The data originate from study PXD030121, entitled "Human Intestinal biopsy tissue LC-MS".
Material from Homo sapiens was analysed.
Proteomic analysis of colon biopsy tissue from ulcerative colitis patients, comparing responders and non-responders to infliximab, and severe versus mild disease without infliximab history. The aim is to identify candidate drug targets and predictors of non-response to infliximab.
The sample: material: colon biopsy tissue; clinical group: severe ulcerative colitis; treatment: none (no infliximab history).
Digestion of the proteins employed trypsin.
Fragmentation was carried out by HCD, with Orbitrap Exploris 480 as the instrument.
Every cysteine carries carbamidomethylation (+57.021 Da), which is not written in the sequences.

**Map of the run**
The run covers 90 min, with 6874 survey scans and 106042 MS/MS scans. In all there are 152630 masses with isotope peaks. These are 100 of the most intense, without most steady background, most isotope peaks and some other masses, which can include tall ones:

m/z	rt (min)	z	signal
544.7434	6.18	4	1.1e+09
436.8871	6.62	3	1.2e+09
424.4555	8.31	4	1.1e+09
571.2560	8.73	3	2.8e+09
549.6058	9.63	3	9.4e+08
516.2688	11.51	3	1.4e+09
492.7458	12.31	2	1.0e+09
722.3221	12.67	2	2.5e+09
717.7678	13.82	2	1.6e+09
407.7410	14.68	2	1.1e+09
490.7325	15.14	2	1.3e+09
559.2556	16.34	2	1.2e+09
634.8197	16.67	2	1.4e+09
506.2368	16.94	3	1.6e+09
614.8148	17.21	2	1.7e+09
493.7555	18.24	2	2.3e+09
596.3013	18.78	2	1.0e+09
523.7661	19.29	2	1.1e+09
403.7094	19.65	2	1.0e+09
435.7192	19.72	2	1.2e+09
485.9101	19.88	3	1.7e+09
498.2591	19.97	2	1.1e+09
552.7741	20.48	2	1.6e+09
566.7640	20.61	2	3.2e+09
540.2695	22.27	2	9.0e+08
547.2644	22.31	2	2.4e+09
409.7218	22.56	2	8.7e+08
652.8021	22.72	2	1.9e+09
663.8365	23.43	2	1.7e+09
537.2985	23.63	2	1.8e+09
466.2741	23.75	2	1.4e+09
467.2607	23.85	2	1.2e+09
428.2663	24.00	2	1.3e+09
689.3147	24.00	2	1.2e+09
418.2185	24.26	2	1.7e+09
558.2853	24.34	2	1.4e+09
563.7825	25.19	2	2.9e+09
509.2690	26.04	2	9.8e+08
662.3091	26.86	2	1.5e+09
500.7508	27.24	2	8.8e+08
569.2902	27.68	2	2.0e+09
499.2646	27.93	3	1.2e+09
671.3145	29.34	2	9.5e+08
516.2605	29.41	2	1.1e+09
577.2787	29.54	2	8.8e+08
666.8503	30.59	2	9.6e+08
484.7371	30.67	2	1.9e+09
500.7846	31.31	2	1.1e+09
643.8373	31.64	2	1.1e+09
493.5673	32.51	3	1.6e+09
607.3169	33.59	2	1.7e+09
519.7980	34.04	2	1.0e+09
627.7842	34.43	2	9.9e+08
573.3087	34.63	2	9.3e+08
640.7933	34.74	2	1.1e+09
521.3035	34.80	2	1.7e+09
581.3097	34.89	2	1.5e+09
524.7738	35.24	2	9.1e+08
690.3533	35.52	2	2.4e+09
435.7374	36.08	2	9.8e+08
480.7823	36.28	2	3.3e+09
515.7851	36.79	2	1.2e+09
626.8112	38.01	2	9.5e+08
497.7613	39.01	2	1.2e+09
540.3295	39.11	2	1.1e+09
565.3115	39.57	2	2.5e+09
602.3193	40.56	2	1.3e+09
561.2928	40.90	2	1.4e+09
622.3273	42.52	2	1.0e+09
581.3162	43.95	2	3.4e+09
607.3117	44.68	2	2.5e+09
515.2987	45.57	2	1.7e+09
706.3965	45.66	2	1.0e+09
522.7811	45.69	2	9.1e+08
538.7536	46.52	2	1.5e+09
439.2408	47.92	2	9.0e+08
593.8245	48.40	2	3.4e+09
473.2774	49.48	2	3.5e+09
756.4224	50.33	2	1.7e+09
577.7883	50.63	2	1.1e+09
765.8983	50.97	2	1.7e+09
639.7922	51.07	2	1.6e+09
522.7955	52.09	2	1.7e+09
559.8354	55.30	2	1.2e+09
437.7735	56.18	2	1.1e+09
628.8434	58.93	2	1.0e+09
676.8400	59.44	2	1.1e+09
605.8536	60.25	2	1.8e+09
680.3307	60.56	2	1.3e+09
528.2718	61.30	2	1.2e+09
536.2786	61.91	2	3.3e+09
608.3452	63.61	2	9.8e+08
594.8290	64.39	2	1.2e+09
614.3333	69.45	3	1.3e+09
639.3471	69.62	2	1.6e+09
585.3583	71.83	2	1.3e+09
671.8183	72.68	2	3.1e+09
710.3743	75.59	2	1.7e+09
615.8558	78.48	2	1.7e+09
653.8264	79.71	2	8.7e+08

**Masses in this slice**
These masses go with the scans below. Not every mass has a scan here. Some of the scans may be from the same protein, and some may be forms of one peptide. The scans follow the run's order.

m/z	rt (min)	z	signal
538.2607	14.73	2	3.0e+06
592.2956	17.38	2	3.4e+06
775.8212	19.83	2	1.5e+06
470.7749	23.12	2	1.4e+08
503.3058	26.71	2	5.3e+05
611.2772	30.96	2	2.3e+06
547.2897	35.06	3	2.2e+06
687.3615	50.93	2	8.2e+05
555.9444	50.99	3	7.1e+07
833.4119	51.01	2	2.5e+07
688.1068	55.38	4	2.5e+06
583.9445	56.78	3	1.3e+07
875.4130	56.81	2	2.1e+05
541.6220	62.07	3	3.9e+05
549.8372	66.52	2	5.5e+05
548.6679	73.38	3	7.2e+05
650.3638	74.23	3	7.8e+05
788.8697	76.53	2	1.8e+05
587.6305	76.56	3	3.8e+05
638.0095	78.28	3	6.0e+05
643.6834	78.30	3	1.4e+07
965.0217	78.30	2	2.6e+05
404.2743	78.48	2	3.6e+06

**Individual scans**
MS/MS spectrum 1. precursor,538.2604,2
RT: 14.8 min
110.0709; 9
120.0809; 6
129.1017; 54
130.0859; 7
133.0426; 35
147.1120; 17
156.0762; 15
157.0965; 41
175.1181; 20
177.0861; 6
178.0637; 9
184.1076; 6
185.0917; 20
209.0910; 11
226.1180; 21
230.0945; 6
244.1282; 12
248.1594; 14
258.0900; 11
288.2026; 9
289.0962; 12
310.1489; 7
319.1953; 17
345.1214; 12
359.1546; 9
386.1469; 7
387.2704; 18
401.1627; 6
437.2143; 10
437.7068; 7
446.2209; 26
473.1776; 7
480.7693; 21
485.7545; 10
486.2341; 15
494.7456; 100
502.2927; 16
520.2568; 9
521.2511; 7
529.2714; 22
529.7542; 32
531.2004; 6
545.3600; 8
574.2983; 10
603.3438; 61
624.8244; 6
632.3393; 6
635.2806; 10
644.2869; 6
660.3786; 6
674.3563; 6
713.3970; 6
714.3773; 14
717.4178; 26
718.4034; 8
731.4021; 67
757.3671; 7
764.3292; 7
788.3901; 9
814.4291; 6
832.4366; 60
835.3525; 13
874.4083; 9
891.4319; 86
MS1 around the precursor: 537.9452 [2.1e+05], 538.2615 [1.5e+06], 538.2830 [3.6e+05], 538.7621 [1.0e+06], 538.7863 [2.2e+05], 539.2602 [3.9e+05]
Fragment assignments: 175.12: y1 +R, 288.20: y2 +L, 387.27: y3 +V, 502.29: y4 +D, 603.34: y5 +T, 731.40: y6 +Q, 891.43: y7 +C, 446.22: y7++, 494.75: y8++ +P, 185.09: b2 +SP, 345.12: b3 +C, 473.18: b4 +Q, 713.40: y6-H2O, 714.38: y6-NH3, 874.41: y7-NH3, 437.21: y7-H2O++, 437.71: y7-NH3++, 486.23: y8-NH3++, 157.10: a2, 230.09: int PC-CO, 258.09: int PC, 289.10: int CQ, 386.15: int PCQ, 133.04: imm(C(cam))
ID: SPCQTDVLR (confidence 99%)

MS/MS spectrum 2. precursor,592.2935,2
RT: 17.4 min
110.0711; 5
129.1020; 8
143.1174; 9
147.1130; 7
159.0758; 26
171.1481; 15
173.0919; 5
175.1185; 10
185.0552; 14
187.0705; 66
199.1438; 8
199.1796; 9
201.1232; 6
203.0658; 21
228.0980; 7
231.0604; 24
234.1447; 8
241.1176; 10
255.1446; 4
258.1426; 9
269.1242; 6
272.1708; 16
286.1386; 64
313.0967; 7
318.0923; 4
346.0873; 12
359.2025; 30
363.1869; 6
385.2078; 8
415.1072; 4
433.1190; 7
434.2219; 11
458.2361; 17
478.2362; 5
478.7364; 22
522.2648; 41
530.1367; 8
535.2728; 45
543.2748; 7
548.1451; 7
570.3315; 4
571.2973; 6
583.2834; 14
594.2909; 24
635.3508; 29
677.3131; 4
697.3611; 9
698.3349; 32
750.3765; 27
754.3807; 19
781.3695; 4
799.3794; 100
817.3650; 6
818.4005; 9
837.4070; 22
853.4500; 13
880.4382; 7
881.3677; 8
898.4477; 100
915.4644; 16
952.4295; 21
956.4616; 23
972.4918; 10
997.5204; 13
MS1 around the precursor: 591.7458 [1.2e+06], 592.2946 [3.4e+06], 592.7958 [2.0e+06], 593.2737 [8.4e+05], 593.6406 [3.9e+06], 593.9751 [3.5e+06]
Fragment assignments: 147.11: y1 +K, 234.14: y2 +S, 363.19: y3 +E, 434.22: y4 +A, 535.27: y5 +T, 698.33: y6 +Y, 799.38: y7 +T, 898.45: y8 +V, 997.52: y9 +V, 187.07: b2 +DA, 286.14: b3 +V, 385.21: b4 +V, 750.38: b7 +TYT, 129.10: y1-H2O, 781.37: y7-H2O, 880.44: y8-H2O, 159.08: a2, 258.14: a3, 583.28: parent-H2O++, 171.15: int VV-CO, 173.09: int TA, 199.14: int VV, 201.12: int VT
ID: DAVVTYTAESK (confidence 99%)

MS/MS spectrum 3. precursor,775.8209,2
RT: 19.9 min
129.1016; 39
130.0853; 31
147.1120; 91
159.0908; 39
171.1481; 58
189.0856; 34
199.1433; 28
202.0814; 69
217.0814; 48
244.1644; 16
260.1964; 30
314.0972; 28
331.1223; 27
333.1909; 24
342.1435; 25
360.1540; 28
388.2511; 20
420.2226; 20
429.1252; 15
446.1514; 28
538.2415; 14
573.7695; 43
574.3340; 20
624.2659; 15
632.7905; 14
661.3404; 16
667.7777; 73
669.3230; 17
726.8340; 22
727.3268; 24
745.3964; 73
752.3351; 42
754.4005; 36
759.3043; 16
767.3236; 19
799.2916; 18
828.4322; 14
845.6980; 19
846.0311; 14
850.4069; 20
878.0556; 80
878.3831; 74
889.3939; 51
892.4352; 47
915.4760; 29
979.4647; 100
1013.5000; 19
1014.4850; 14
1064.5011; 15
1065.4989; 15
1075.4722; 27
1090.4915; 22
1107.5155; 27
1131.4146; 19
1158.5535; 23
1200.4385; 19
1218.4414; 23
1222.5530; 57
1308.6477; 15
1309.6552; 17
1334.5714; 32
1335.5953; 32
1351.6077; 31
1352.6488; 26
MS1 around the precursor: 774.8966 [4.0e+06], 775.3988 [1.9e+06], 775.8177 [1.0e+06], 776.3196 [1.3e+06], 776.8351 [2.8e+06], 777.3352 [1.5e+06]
Fragment assignments: 147.11: y1 +K, 333.19: y2 +W, 420.22: y3 +S, 752.34: y6 +CTA, 889.39: y7 +H, 1075.47: y8 +W, 538.24: y8++, 624.27: y10++ +GD, 667.78: y11++ +S, 217.08: b2 +SE, 799.29: b7, 1131.41: b10 +CTA, 1218.44: b11 +S, 129.10: y1-H2O, 130.09: y1-NH3, 1200.44: b11-H2O, 189.09: a2, 159.09: imm(W)
ID: SESGDWHCTASWK (confidence 99%)

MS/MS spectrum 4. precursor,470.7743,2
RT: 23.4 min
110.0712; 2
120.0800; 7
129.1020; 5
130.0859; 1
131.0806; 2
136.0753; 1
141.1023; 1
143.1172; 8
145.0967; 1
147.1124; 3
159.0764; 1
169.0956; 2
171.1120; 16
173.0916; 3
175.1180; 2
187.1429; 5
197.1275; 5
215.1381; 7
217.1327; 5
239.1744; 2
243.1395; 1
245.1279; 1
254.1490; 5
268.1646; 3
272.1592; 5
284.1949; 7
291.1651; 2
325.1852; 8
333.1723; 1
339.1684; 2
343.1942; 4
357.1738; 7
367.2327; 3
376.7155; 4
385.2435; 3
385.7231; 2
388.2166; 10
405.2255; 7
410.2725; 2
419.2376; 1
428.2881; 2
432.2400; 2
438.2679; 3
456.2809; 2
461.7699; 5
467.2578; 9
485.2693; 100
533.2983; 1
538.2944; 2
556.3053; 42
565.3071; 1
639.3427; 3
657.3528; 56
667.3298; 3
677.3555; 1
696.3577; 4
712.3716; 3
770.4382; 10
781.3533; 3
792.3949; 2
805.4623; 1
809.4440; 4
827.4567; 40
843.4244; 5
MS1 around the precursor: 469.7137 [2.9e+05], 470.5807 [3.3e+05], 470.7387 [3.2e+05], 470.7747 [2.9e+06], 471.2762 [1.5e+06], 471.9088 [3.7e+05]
Fragment assignments: 147.11: y1 +K, 291.17: y3 +GS, 388.22: y4 +P, 485.27: y5 +P, 243.14: y5++, 556.31: y6 +A, 657.35: y7 +T, 770.44: y8 +L, 385.72: y8++, 827.46: y9 +G, 171.11: b2 +LG, 284.19: b3 +L, 385.24: b4 +T, 456.28: b5 +A, 129.10: y1-H2O, 130.09: y1-NH3, 467.26: y5-H2O, 538.29: y6-H2O, 639.34: y7-H2O, 376.72: y8-H2O++, 809.44: y9-H2O, 405.23: y9-H2O++, 367.23: b4-H2O, 438.27: b5-H2O, 143.12: a2, 428.29: a5, 461.77: parent-H2O++, 141.10: int AP-CO, 145.10: int TA-CO, 169.10: int AP, 173.09: int TA, 187.14: int LT-CO, 197.13: int LT-H2O, 215.14: int LT, 254.15: int GLT-H2O, 272.16: int GLT, 343.19: int GLTA
ID: LGLTAPPGSK (confidence 99%)

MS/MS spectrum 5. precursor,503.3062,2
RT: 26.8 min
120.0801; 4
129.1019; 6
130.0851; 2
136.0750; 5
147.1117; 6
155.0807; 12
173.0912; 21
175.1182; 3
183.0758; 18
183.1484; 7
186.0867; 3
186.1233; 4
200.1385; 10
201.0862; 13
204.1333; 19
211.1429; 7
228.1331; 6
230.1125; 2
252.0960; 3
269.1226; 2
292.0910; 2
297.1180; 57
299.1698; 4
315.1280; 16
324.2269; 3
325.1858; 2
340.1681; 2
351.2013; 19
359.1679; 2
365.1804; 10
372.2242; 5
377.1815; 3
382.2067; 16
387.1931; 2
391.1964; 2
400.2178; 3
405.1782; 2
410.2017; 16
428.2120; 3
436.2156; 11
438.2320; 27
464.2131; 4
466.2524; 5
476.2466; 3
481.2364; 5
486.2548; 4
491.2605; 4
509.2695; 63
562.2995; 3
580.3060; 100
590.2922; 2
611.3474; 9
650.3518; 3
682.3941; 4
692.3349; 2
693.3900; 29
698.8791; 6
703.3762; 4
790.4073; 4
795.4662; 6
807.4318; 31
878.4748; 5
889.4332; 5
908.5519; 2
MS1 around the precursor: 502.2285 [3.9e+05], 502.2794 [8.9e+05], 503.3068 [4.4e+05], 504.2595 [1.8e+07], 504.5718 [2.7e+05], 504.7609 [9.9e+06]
Fragment assignments: 147.11: y1 +K, 372.22: y3 +PQ, 611.35: y6 +PAA, 795.47: y8 +LA, 908.55: y9 +L, 211.14: b2 +PL, 324.23: b3 +L, 129.10: y1-H2O, 130.09: y1-NH3, 183.15: a2
ID: PLLAPAAPQK (confidence 80%)

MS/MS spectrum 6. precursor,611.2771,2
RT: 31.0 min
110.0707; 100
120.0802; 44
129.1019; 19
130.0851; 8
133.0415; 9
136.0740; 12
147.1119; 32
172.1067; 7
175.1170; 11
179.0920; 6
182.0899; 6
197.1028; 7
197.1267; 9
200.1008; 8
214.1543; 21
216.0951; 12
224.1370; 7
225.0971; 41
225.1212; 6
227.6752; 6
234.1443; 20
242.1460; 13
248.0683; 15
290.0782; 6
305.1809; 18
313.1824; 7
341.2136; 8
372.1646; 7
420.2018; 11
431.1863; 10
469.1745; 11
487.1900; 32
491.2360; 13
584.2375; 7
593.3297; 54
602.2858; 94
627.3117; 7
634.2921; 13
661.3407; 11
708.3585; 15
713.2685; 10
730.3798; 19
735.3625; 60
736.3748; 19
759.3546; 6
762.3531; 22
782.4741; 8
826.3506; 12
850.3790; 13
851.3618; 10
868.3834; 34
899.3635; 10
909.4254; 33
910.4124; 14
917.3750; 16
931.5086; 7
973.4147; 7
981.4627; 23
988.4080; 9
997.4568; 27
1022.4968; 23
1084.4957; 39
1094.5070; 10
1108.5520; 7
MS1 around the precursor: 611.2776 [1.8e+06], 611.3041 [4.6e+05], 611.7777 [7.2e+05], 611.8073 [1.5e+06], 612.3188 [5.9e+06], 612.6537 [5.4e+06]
Fragment assignments: 147.11: y1 +K, 234.14: y2 +S, 305.18: y3 +A, 420.20: y4 +D, 491.24: y5 +A, 735.36: y7 +PF, 850.38: y8 +D, 997.46: y9 +F, 1084.50: y10 +S, 225.10: b2 +HS, 372.16: b3 +F, 487.19: b4 +D, 584.24: b5 +P, 917.38: b8 +FAD, 988.41: b9 +A, 129.10: y1-H2O, 130.09: y1-NH3, 469.17: b4-H2O, 899.36: b8-H2O, 197.10: a2, 110.07: imm(H), 120.08: imm(F)
ID: HSFDPFADASK (confidence 99%)

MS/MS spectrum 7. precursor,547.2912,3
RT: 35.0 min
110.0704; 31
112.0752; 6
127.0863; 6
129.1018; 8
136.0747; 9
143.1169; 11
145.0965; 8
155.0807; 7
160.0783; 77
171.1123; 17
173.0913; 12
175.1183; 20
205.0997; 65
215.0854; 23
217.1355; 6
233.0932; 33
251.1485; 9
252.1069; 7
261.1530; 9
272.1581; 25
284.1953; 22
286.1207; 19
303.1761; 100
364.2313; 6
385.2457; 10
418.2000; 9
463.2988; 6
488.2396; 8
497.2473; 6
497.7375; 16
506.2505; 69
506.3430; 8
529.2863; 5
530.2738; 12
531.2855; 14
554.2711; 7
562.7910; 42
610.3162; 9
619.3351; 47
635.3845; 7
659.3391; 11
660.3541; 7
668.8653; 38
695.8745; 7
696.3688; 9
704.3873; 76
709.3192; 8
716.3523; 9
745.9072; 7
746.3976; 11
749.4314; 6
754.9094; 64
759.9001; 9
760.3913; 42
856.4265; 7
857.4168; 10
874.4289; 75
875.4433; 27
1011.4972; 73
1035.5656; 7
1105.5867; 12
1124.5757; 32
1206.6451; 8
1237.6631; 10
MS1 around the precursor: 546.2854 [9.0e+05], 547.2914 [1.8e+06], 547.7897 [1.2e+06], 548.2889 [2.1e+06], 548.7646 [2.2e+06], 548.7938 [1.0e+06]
Fragment assignments: 175.12: y1 +R, 303.18: y2 +Q, 418.20: y3 +D, 531.29: y4 +L, 659.34: y5 +Q, 760.39: y6 +T, 874.43: y7 +N, 1011.50: y8 +H, 506.25: y8++, 1124.58: y9 +L, 562.79: y9++, 1237.66: y10 +L, 619.34: y10++, 668.87: y11++ +V, 704.39: y12++ +A, 754.91: y13++ +T, 233.09: b2 +MT, 856.43: y7-H2O, 857.42: y7-NH3, 497.25: y8-H2O++, 497.74: y8-NH3++, 554.27: y9-NH3++, 695.87: y12-NH3++, 745.91: y13-H2O++, 746.40: y13-NH3++, 215.09: b2-H2O, 286.12: b3-H2O, 205.10: a2, 143.12: int AV-CO, 145.10: int TA-CO, 155.08: int TA-H2O, 171.11: int AV, 173.09: int TA, 251.15: int LH, 252.11: int HN, 272.16: int TAV, 284.20: int AVL, 364.23: int LLH, 385.25: int TAVL, 463.30: int VLLH, 110.07: imm(H)
ID: MTAVLLHNTQLDQR (confidence 99%)

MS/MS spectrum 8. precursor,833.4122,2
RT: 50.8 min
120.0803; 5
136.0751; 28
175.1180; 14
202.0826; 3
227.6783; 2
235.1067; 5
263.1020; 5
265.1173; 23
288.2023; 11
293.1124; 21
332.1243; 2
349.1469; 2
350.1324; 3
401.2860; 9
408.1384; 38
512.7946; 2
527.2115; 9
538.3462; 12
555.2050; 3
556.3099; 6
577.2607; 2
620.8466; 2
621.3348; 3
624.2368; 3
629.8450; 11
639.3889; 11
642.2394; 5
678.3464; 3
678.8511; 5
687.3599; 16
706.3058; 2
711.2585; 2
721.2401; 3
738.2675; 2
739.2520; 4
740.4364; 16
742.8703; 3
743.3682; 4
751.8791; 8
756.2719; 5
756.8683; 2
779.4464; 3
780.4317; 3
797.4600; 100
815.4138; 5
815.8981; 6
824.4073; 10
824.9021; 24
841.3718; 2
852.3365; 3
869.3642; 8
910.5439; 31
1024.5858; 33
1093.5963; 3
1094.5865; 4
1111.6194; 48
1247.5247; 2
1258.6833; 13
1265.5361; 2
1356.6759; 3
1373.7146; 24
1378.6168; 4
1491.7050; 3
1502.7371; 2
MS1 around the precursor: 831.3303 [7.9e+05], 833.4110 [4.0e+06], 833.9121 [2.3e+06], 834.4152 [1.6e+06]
Fragment assignments: 175.12: y1 +R, 288.20: y2 +L, 401.29: y3 +L, 538.35: y4 +H, 639.39: y5 +T, 740.44: y6 +T, 797.46: y7 +G, 910.54: y8 +L, 1024.59: y9 +N, 512.79: y9++, 1111.62: y10 +S, 556.31: y10++, 1258.68: y11 +F, 629.85: y11++, 1373.71: y12 +D, 687.36: y12++, 1502.74: y13 +E, 751.88: y13++, 293.11: b2 +YE, 408.14: b3 +D, 555.21: b4 +F, 642.24: b5 +S, 756.27: b6 +N, 869.36: b7 +L, 1265.54: b11, 1378.62: b12 +L, 1491.71: b13 +L, 779.45: y7-H2O, 780.43: y7-NH3, 1093.60: y10-H2O, 1094.59: y10-NH3, 620.85: y11-H2O++, 621.33: y11-NH3++, 1356.68: y12-NH3, 678.35: y12-H2O++, 678.85: y12-NH3++, 742.87: y13-H2O++, 743.37: y13-NH3++, 738.27: b6-H2O, 739.25: b6-NH3, 852.34: b7-NH3, 1247.52: b11-H2O, 265.12: a2, 527.21: a4, 841.37: a7, 824.41: parent-H2O++, 824.90: parent-NH3++, 202.08: int SN, 235.11: int FS, 263.10: int DF, 332.12: int DFS-H2O, 349.15: int FSN, 350.13: int DFS, 120.08: imm(F), 136.08: imm(Y)
ID: YEDFSNLGTTHLLR (confidence 99%)

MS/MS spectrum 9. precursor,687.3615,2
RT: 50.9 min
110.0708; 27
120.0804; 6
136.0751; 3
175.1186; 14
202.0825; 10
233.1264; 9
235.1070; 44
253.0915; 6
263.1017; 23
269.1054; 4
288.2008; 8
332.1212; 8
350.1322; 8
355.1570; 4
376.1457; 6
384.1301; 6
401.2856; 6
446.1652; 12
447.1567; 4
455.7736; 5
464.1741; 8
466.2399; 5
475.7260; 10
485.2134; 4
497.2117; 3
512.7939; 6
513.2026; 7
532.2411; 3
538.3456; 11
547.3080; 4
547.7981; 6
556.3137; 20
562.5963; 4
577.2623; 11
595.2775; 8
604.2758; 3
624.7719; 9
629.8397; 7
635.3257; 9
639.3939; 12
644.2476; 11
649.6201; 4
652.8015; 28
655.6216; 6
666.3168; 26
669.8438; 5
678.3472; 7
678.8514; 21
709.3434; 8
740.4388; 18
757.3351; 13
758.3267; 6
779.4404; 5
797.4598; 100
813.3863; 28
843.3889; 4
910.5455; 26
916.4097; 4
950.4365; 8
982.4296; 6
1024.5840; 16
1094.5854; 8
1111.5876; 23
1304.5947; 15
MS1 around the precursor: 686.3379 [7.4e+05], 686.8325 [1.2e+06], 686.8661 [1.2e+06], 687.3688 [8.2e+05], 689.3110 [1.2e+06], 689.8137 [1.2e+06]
Compared with scan 8, the neutral mass is about 292.10 Da lighter. The peaks in common include that scan's y5, y6, y7, y8, y9, y9++, y10++ and y11++. Shifted by that mass: that scan's b4 to 263.10 (b2 here), b5 to 350.13 (b3 here), b6 to 464.17 (b4 here), b7 to 577.26 (b5 here).
Fragment assignments: 175.12: y1 +R, 288.20: y2 +L, 401.29: y3 +L, 538.35: y4 +H, 639.39: y5 +T, 740.44: y6 +T, 797.46: y7 +G, 910.55: y8 +L, 455.77: y8++, 1024.58: y9 +N, 512.79: y9++, 556.31: y10++ +S, 629.84: y11++ +F, 263.10: b2 +DF, 350.13: b3 +S, 464.17: b4 +N, 577.26: b5 +L, 779.44: y7-H2O, 1094.59: y10-NH3, 547.31: y10-H2O++, 547.80: y10-NH3++, 332.12: b3-H2O, 446.17: b4-H2O, 447.16: b4-NH3, 235.11: a2, 678.35: parent-H2O++, 678.85: parent-NH3++, 202.08: int SN, 110.07: imm(H), 120.08: imm(F)
ID: DFSNLGTTHLLR (confidence 99%)

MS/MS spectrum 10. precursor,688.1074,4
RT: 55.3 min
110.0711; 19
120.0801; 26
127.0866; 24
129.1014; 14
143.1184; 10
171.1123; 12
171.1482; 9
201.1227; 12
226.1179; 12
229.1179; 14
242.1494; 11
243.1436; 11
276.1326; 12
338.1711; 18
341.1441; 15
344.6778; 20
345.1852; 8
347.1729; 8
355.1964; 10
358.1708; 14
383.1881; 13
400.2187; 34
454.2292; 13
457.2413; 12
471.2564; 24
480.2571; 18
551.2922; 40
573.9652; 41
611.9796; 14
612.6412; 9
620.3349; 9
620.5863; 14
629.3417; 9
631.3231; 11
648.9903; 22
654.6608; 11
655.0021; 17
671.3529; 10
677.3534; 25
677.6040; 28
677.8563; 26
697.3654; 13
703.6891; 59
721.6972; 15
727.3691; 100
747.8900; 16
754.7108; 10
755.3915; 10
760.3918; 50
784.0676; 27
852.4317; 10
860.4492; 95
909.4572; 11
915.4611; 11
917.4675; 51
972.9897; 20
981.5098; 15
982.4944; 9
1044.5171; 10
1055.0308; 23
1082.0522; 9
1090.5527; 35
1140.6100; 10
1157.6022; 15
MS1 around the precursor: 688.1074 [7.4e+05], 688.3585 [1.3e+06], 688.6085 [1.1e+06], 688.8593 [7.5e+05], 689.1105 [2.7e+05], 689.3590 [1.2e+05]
Fragment assignments: 480.26: y4, 551.29: y5 +A, 344.68: y6++ +H, 1044.52: y9 +ENL, 1157.60: y10 +I, 697.37: y12++ +HV, 747.89: y13++ +T, 860.45: y15++ +PQ, 573.97: y15+++, 917.47: y16++ +N, 611.98: y16+++, 981.51: y17++ +Q, 654.66: y17+++, 1055.03: y18++ +F, 703.69: y18+++, 1090.55: y19++ +A, 727.37: y19+++, 760.39: y20+++ +V, 784.07: y21+++ +A, 229.12: b2 +ID, 400.22: b3 +K(carb), 471.26: b4 +A, 620.33: y11-NH3++, 972.99: y17-NH3++, 1082.05: y19-NH3++, 383.19: b3-NH3, 454.23: b4-NH3, 909.46: b16-NH3++, 201.12: a2, 143.12: int AV-CO, 171.11: int AV, 226.12: int PQ, 242.15: int AVA, 243.14: int K(carb)A, 276.13: int FQ, 347.17: int AFQ, 358.17: int DK(carb)A, 457.24: int DK(carb)AV, 110.07: imm(H), 120.08: imm(F)
ID: IDK(carb)AVAFQNPQTHVIENLHAAAYR (confidence 90%)

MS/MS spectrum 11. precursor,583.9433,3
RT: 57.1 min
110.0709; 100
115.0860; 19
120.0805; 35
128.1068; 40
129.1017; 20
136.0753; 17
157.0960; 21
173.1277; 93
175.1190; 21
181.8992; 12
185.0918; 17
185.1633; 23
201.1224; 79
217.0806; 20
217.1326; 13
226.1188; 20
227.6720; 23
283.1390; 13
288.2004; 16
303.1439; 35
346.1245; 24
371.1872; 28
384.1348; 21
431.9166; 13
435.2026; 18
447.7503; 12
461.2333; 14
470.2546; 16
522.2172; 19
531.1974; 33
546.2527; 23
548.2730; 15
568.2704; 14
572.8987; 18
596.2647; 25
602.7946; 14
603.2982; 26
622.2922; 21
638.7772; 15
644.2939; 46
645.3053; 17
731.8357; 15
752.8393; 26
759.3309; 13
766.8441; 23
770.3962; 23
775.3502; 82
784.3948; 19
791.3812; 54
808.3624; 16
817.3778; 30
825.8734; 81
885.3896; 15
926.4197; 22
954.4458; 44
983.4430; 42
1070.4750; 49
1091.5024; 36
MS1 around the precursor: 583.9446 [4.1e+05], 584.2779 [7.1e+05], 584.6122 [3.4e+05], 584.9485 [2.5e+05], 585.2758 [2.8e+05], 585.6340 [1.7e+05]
Fragment assignments: 303.14: y2 +HF, 791.38: y6, 954.45: y7 +Y, 1091.50: y8 +H, 546.25: y8++, 602.79: y9++ +L, 731.84: y11++ +EE, 775.35: y12++ +S, 825.87: y13++ +T, 201.12: b2 +VT, 603.30: b10++, 766.84: y12-NH3++, 173.13: a2, 217.08: int SE, 346.12: int SEE, 110.07: imm(H), 120.08: imm(F), 136.08: imm(Y)
ID: VTSEELHYFVQNHF (confidence 99%)

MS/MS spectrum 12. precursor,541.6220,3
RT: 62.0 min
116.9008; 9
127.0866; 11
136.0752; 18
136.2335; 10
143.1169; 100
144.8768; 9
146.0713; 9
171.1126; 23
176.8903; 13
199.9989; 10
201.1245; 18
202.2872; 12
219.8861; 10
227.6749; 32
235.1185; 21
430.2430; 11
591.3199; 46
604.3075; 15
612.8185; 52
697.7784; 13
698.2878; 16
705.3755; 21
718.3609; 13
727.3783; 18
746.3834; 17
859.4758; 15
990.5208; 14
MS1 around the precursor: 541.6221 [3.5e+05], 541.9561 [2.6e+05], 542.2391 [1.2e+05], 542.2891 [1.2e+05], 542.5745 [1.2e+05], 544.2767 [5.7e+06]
Fragment assignments: 859.48: y7, 430.24: y7++, 990.52: y8 +M, 612.82: y10++ +PH, 171.11: b2 +AV, 604.31: y10-NH3++, 718.36: y12-NH3++, 143.12: a2, 235.12: int PH
ID: AVDIPHMDIEALK(carb)K (confidence 30%); else AVDIPHMDIEALKK(carb) (confidence 5%)

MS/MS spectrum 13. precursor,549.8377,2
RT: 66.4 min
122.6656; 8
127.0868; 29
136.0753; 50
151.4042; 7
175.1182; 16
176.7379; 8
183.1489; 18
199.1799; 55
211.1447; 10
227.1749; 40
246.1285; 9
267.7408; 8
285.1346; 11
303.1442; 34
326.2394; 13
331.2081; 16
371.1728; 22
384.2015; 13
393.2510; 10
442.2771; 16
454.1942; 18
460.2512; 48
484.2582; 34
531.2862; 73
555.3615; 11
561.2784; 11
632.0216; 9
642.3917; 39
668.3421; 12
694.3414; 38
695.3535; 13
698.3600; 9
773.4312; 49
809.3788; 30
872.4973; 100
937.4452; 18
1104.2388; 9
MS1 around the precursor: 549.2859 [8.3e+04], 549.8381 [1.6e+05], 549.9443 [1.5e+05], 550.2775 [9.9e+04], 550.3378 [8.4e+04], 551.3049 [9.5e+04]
Fragment assignments: 175.12: y1 +R, 442.28: y4 +PVA, 555.36: y5 +L, 642.39: y6 +S, 773.43: y7 +M, 872.50: y8 +V, 227.17: b2 +II, 326.24: b3 +V, 199.18: a2
ID: IIVMSLPVAR (confidence 99%)

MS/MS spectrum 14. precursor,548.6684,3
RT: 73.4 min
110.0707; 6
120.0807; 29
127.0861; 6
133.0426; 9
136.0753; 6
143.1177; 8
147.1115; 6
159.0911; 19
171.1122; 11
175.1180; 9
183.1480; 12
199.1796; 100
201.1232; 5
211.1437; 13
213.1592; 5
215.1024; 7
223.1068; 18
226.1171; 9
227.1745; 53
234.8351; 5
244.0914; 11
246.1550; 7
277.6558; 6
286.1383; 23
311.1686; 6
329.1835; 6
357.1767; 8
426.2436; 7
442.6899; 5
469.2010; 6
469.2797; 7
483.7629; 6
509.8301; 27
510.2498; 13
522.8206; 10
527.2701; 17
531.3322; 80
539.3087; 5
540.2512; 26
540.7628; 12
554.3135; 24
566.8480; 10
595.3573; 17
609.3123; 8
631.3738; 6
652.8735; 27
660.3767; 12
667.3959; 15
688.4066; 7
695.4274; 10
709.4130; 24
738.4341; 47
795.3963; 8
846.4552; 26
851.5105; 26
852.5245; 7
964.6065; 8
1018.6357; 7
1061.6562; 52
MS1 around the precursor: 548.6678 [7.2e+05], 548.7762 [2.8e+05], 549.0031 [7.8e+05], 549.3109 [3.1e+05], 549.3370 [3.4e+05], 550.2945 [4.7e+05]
Fragment assignments: 175.12: y1 +R, 246.16: y2 +A, 554.31: y4 +HK(carb), 667.40: y5 +I, 738.43: y6 +A, 851.51: y7 +I, 964.61: y8 +L, 1061.66: y9 +P, 531.33: y9++, 566.85: y10++ +A, 595.36: y11++ +G, 652.87: y12++ +D, 709.41: y13++ +L, 227.17: b2 +LL, 522.82: y9-NH3++, 199.18: a2, 183.15: int PL-CO, 211.14: int PL, 226.12: int GAP, 244.09: int DGA, 286.14: int LDG, 357.18: int LDGA, 110.07: imm(H)
ID: LLLDGAPLIAIHK(carb)AR (confidence 85%)

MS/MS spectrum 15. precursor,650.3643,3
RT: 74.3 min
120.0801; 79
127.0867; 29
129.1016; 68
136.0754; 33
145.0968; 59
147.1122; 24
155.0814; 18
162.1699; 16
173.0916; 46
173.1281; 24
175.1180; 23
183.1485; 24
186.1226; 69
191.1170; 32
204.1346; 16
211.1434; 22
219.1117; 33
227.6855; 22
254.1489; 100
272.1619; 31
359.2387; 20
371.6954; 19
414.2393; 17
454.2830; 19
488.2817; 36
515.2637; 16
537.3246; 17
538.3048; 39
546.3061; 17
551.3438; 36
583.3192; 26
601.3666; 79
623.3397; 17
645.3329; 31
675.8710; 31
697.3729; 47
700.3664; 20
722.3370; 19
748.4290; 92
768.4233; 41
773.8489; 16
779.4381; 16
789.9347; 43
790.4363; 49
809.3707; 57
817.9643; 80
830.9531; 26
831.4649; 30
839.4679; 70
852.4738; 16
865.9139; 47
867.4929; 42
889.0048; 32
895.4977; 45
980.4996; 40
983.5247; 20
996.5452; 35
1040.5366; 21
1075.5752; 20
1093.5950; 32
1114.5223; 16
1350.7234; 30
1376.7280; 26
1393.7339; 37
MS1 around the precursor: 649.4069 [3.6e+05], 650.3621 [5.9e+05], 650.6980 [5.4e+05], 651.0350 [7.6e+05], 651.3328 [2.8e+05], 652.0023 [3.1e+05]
Fragment assignments: 175.12: y1 +R, 359.24: y3 +AL, 488.28: y4 +E, 601.37: y5 +L, 748.43: y6 +F, 895.50: y7 +F, 996.55: y8 +T, 1393.73: y11 +PEK(carb), 697.37: y11++, 789.93: y13++ +GK, 839.47: y14++ +V, 889.00: y15++ +V, 173.09: b2 +AT, 272.16: b3 +V, 1376.73: y11-NH3, 830.95: y14-NH3++, 155.08: b2-H2O, 254.15: b3-H2O, 145.10: a2, 186.12: int GK, 120.08: imm(F), 790.44: y13++ 13C
ID: ATVVGKPEK(carb)TFFLEALR (confidence 50%); else ATVVGK(carb)PEKTFFLEALR (confidence 35%)

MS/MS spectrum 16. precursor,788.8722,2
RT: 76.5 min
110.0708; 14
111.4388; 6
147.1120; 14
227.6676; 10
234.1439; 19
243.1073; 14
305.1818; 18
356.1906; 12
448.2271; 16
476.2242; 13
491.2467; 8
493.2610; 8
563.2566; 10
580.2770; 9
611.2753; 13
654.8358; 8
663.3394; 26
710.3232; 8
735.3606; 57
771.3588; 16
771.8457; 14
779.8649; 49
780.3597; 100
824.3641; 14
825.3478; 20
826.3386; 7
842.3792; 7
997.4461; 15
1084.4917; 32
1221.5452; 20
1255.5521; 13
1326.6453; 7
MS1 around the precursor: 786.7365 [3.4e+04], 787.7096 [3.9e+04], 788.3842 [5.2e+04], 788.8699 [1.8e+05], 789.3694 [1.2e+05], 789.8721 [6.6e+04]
Relative to scan 6, the neutral mass is about 355.19 Da heavier. Recurring here: scan 6's y1, y2, y3, y5, y7, y9 and y10. Moved by the same mass: scan 6's b2 to 580.28 (b5 here), b4 to 842.38 (b7 here).
Fragment assignments: 147.11: y1 +K, 234.14: y2 +S, 305.18: y3 +A, 491.25: y5 +AD, 735.36: y7 +PF, 997.45: y9 +FD, 1084.49: y10 +S, 1221.55: y11 +H, 611.28: y11++, 243.11: b2 +QN, 356.19: b3 +L, 580.28: b5 +HS, 842.38: b7 +FD, 476.22: b4-NH3, 563.26: b5-NH3, 710.32: b6-NH3, 824.36: b7-H2O, 825.35: b7-NH3, 1255.55: b11-NH3, 779.86: parent-H2O++, 780.36: parent-NH3++, 110.07: imm(H)
ID: QNLHSFDPFADASK (confidence 99%)

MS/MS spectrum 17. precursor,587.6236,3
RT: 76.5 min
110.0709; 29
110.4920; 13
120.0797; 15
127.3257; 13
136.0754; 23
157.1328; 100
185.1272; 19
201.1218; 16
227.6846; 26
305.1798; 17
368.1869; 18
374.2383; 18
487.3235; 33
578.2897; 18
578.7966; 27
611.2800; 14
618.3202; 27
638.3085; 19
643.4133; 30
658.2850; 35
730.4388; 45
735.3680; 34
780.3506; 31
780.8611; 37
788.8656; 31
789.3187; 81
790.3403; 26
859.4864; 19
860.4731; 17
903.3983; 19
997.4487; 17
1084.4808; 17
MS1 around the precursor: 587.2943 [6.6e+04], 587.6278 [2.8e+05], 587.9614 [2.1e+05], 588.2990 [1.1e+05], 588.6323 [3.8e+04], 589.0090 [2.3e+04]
Relative to scan 16, the neutral mass is about 184.12 Da heavier. The peaks in common include scan 16's y3, y7, y9, y10 and y11++.
Fragment assignments: 305.18: y3 +ASK, 638.31: y6 +FAD, 735.37: y7 +P, 368.19: y7++, 997.45: y9 +FD, 1084.48: y10 +S, 611.28: y11++ +H, 788.87: y14++ +QNL, 185.13: b2 +AI, 780.35: y14-NH3++, 157.13: a2, 110.07: imm(H), 120.08: imm(F)
ID: AIQNLHSFDPFADASK (confidence 90%)

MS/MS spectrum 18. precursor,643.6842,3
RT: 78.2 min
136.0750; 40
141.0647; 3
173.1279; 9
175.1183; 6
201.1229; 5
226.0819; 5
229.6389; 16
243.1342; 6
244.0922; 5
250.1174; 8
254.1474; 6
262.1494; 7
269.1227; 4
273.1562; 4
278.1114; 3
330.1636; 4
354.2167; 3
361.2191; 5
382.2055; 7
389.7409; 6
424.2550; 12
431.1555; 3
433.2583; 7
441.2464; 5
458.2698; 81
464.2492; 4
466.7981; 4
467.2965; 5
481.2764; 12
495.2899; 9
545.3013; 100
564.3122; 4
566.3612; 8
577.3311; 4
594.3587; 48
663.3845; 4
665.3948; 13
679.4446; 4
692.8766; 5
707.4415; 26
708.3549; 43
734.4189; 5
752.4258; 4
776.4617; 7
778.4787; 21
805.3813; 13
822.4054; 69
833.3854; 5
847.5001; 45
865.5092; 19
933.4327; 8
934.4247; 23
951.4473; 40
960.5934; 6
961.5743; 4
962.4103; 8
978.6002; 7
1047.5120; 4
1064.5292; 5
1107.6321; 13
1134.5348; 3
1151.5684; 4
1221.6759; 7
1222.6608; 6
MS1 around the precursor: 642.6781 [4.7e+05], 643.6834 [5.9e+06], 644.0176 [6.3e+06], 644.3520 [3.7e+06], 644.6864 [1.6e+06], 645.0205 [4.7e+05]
Fragment assignments: 175.12: y1 +R, 262.15: y2 +S, 361.22: y3 +V, 458.27: y4 +P, 229.64: y4++, 545.30: y5 +S, 273.16: y5++, 822.41: y7 +NY, 951.45: y8 +E, 1064.53: y9 +L, 1151.57: y10 +S, 382.21: b4, 495.29: b5 +L, 594.36: b6 +V, 707.44: b7 +I, 778.48: b8 +A, 865.51: b9 +S, 978.60: b10 +L, 1107.63: b11 +E, 1221.68: b12 +N, 441.25: y4-NH3, 805.38: y7-NH3, 933.43: y8-H2O, 934.42: y8-NH3, 1047.51: y9-NH3, 1134.53: y10-NH3, 577.33: b6-NH3, 847.50: b9-H2O, 961.57: b10-NH3, 467.30: a5, 566.36: a6, 679.44: a7, 173.13: int SL-CO, 201.12: int SL, 226.08: int EN-H2O, 243.13: int LE, 244.09: int EN, 250.12: int NY-CO, 269.12: int PNG, 278.11: int NY, 330.16: int SLE, 481.28: int PNGLV, 136.08: imm(Y)
ID: LPNGLVIASLENYSPVSR (confidence 98%)

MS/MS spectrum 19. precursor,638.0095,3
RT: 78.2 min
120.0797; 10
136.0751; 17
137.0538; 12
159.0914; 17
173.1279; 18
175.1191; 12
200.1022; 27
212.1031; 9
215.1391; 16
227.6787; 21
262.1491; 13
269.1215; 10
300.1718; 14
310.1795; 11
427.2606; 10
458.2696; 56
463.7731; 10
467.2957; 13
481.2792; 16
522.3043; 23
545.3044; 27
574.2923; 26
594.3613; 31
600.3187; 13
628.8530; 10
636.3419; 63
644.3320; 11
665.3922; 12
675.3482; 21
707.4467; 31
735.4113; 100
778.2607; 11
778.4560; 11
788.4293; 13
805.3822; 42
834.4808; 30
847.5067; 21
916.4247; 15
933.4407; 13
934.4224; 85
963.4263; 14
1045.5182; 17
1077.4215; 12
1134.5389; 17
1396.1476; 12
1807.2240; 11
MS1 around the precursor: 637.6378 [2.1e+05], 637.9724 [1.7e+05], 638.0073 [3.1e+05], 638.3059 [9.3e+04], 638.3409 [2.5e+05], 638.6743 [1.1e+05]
Relative to scan 18, this peptide measures about 17.02 Da lighter. Recurring here: scan 18's b6, b7, y1, y2, y4 and y5. Moved by the same mass: scan 18's y7 to 805.38, y8 to 934.42, y10 to 1134.54.
Fragment assignments: 175.12: y1 +R, 262.15: y2 +S, 458.27: y4 +PV, 545.30: y5 +S, 805.38: y7 +N(-nh3)Y, 934.42: y8 +E, 1134.54: y10 +SL, 600.32: y17+++, 594.36: b6, 707.45: b7 +I, 916.42: y8-H2O, 847.51: b9-H2O, 269.12: int PNG, 481.28: int PNGLV, 136.08: imm(Y)
ID: LPNGLVIASLEN(-nh3)YSPVSR (confidence 75%)

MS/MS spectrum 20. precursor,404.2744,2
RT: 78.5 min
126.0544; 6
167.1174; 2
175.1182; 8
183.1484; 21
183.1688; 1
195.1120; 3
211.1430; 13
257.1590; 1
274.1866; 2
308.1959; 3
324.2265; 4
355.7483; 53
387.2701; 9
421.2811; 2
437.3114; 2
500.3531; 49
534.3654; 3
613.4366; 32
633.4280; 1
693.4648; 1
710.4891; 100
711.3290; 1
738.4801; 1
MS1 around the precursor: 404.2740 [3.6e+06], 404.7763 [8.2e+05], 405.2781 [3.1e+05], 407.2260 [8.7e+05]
Fragment assignments: 175.12: y1 +R, 274.19: y2 +V, 387.27: y3 +L, 500.35: y4 +L, 613.44: y5 +I, 710.49: y6 +P, 355.75: y6++, 195.11: b2 +PP, 308.20: b3 +I, 421.28: b4 +L, 534.37: b5 +L, 633.43: b6 +V, 257.16: y2-NH3, 693.46: y6-NH3, 167.12: a2, 183.15: int PI-CO, 211.14: int PI, 324.23: int PIL, 437.31: int PILL
ID: PPILLVR (confidence 99%)

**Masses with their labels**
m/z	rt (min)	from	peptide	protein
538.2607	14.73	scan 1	SPCQTDVLR	IFIT3
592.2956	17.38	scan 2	DAVVTYTAESK	SLC12A2
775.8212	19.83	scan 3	SESGDWHCTASWK	SEH1L
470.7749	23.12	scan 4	LGLTAPPGSK	SH3BGRL
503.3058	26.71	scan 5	PLLAPAAPQK (uncertain)	PTPRN2, if the peptide is right
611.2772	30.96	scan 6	HSFDPFADASK	EIF1
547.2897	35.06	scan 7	MTAVLLHNTQLDQR	PNPT1
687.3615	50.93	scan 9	DFSNLGTTHLLR	UQCRC2
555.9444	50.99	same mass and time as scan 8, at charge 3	YEDFSNLGTTHLLR	UQCRC2
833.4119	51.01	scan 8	YEDFSNLGTTHLLR	UQCRC2
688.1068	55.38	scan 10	IDK(carb)AVAFQNPQTHVIENLHAAAYR	UQCRC2
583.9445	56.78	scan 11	VTSEELHYFVQNHF	UQCRC2
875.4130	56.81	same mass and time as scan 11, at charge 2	VTSEELHYFVQNHF	UQCRC2
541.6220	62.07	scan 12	AVDIPHMDIEALK(carb)K (only a guess)	RPL10A, if the peptide is right
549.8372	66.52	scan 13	IIVMSLPVAR	SLC12A2
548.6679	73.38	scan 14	LLLDGAPLIAIHK(carb)AR	HDHD2
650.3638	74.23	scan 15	ATVVGKPEK(carb)TFFLEALR (site uncertain)	HDHD2
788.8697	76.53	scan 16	QNLHSFDPFADASK	EIF1
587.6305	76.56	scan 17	AIQNLHSFDPFADASK	EIF1
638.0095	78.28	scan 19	LPNGLVIASLEN(-nh3)YSPVSR (uncertain)	UQCRC2, if the peptide is right
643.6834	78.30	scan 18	LPNGLVIASLENYSPVSR	UQCRC2
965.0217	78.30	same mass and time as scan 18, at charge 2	LPNGLVIASLENYSPVSR	UQCRC2
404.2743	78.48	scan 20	PPILLVR	SLC12A2

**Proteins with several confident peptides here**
- Scans 2, 13 and 20: 3 peptides of Solute carrier family 12 member 2 (SLC12A2, P55011). These scans cover residues 270-280, 1165-1174 and 1195-1201 of its 1212 residues.
- Scans 6, 16 and 17: 3 peptides of Eukaryotic translation initiation factor 1 (EIF1, P41567). These scans cover residues 3-18 of its 113 residues.
- Scans 8, 9, 10, 11 and 18: 5 peptides of Cytochrome b-c1 complex subunit 2, mitochondrial (UQCRC2, P22695). These scans cover residues 43-60, 71-84, 160-183 and 200-213 of its 453 residues. Scan 19 may belong here too.
- Scans 14 and 15: 2 peptides of Haloacid dehalogenase-like hydrolase domain-containing protein 2 (HDHD2, Q9H0R4). These scans cover residues 133-147 and 174-190 of its 259 residues.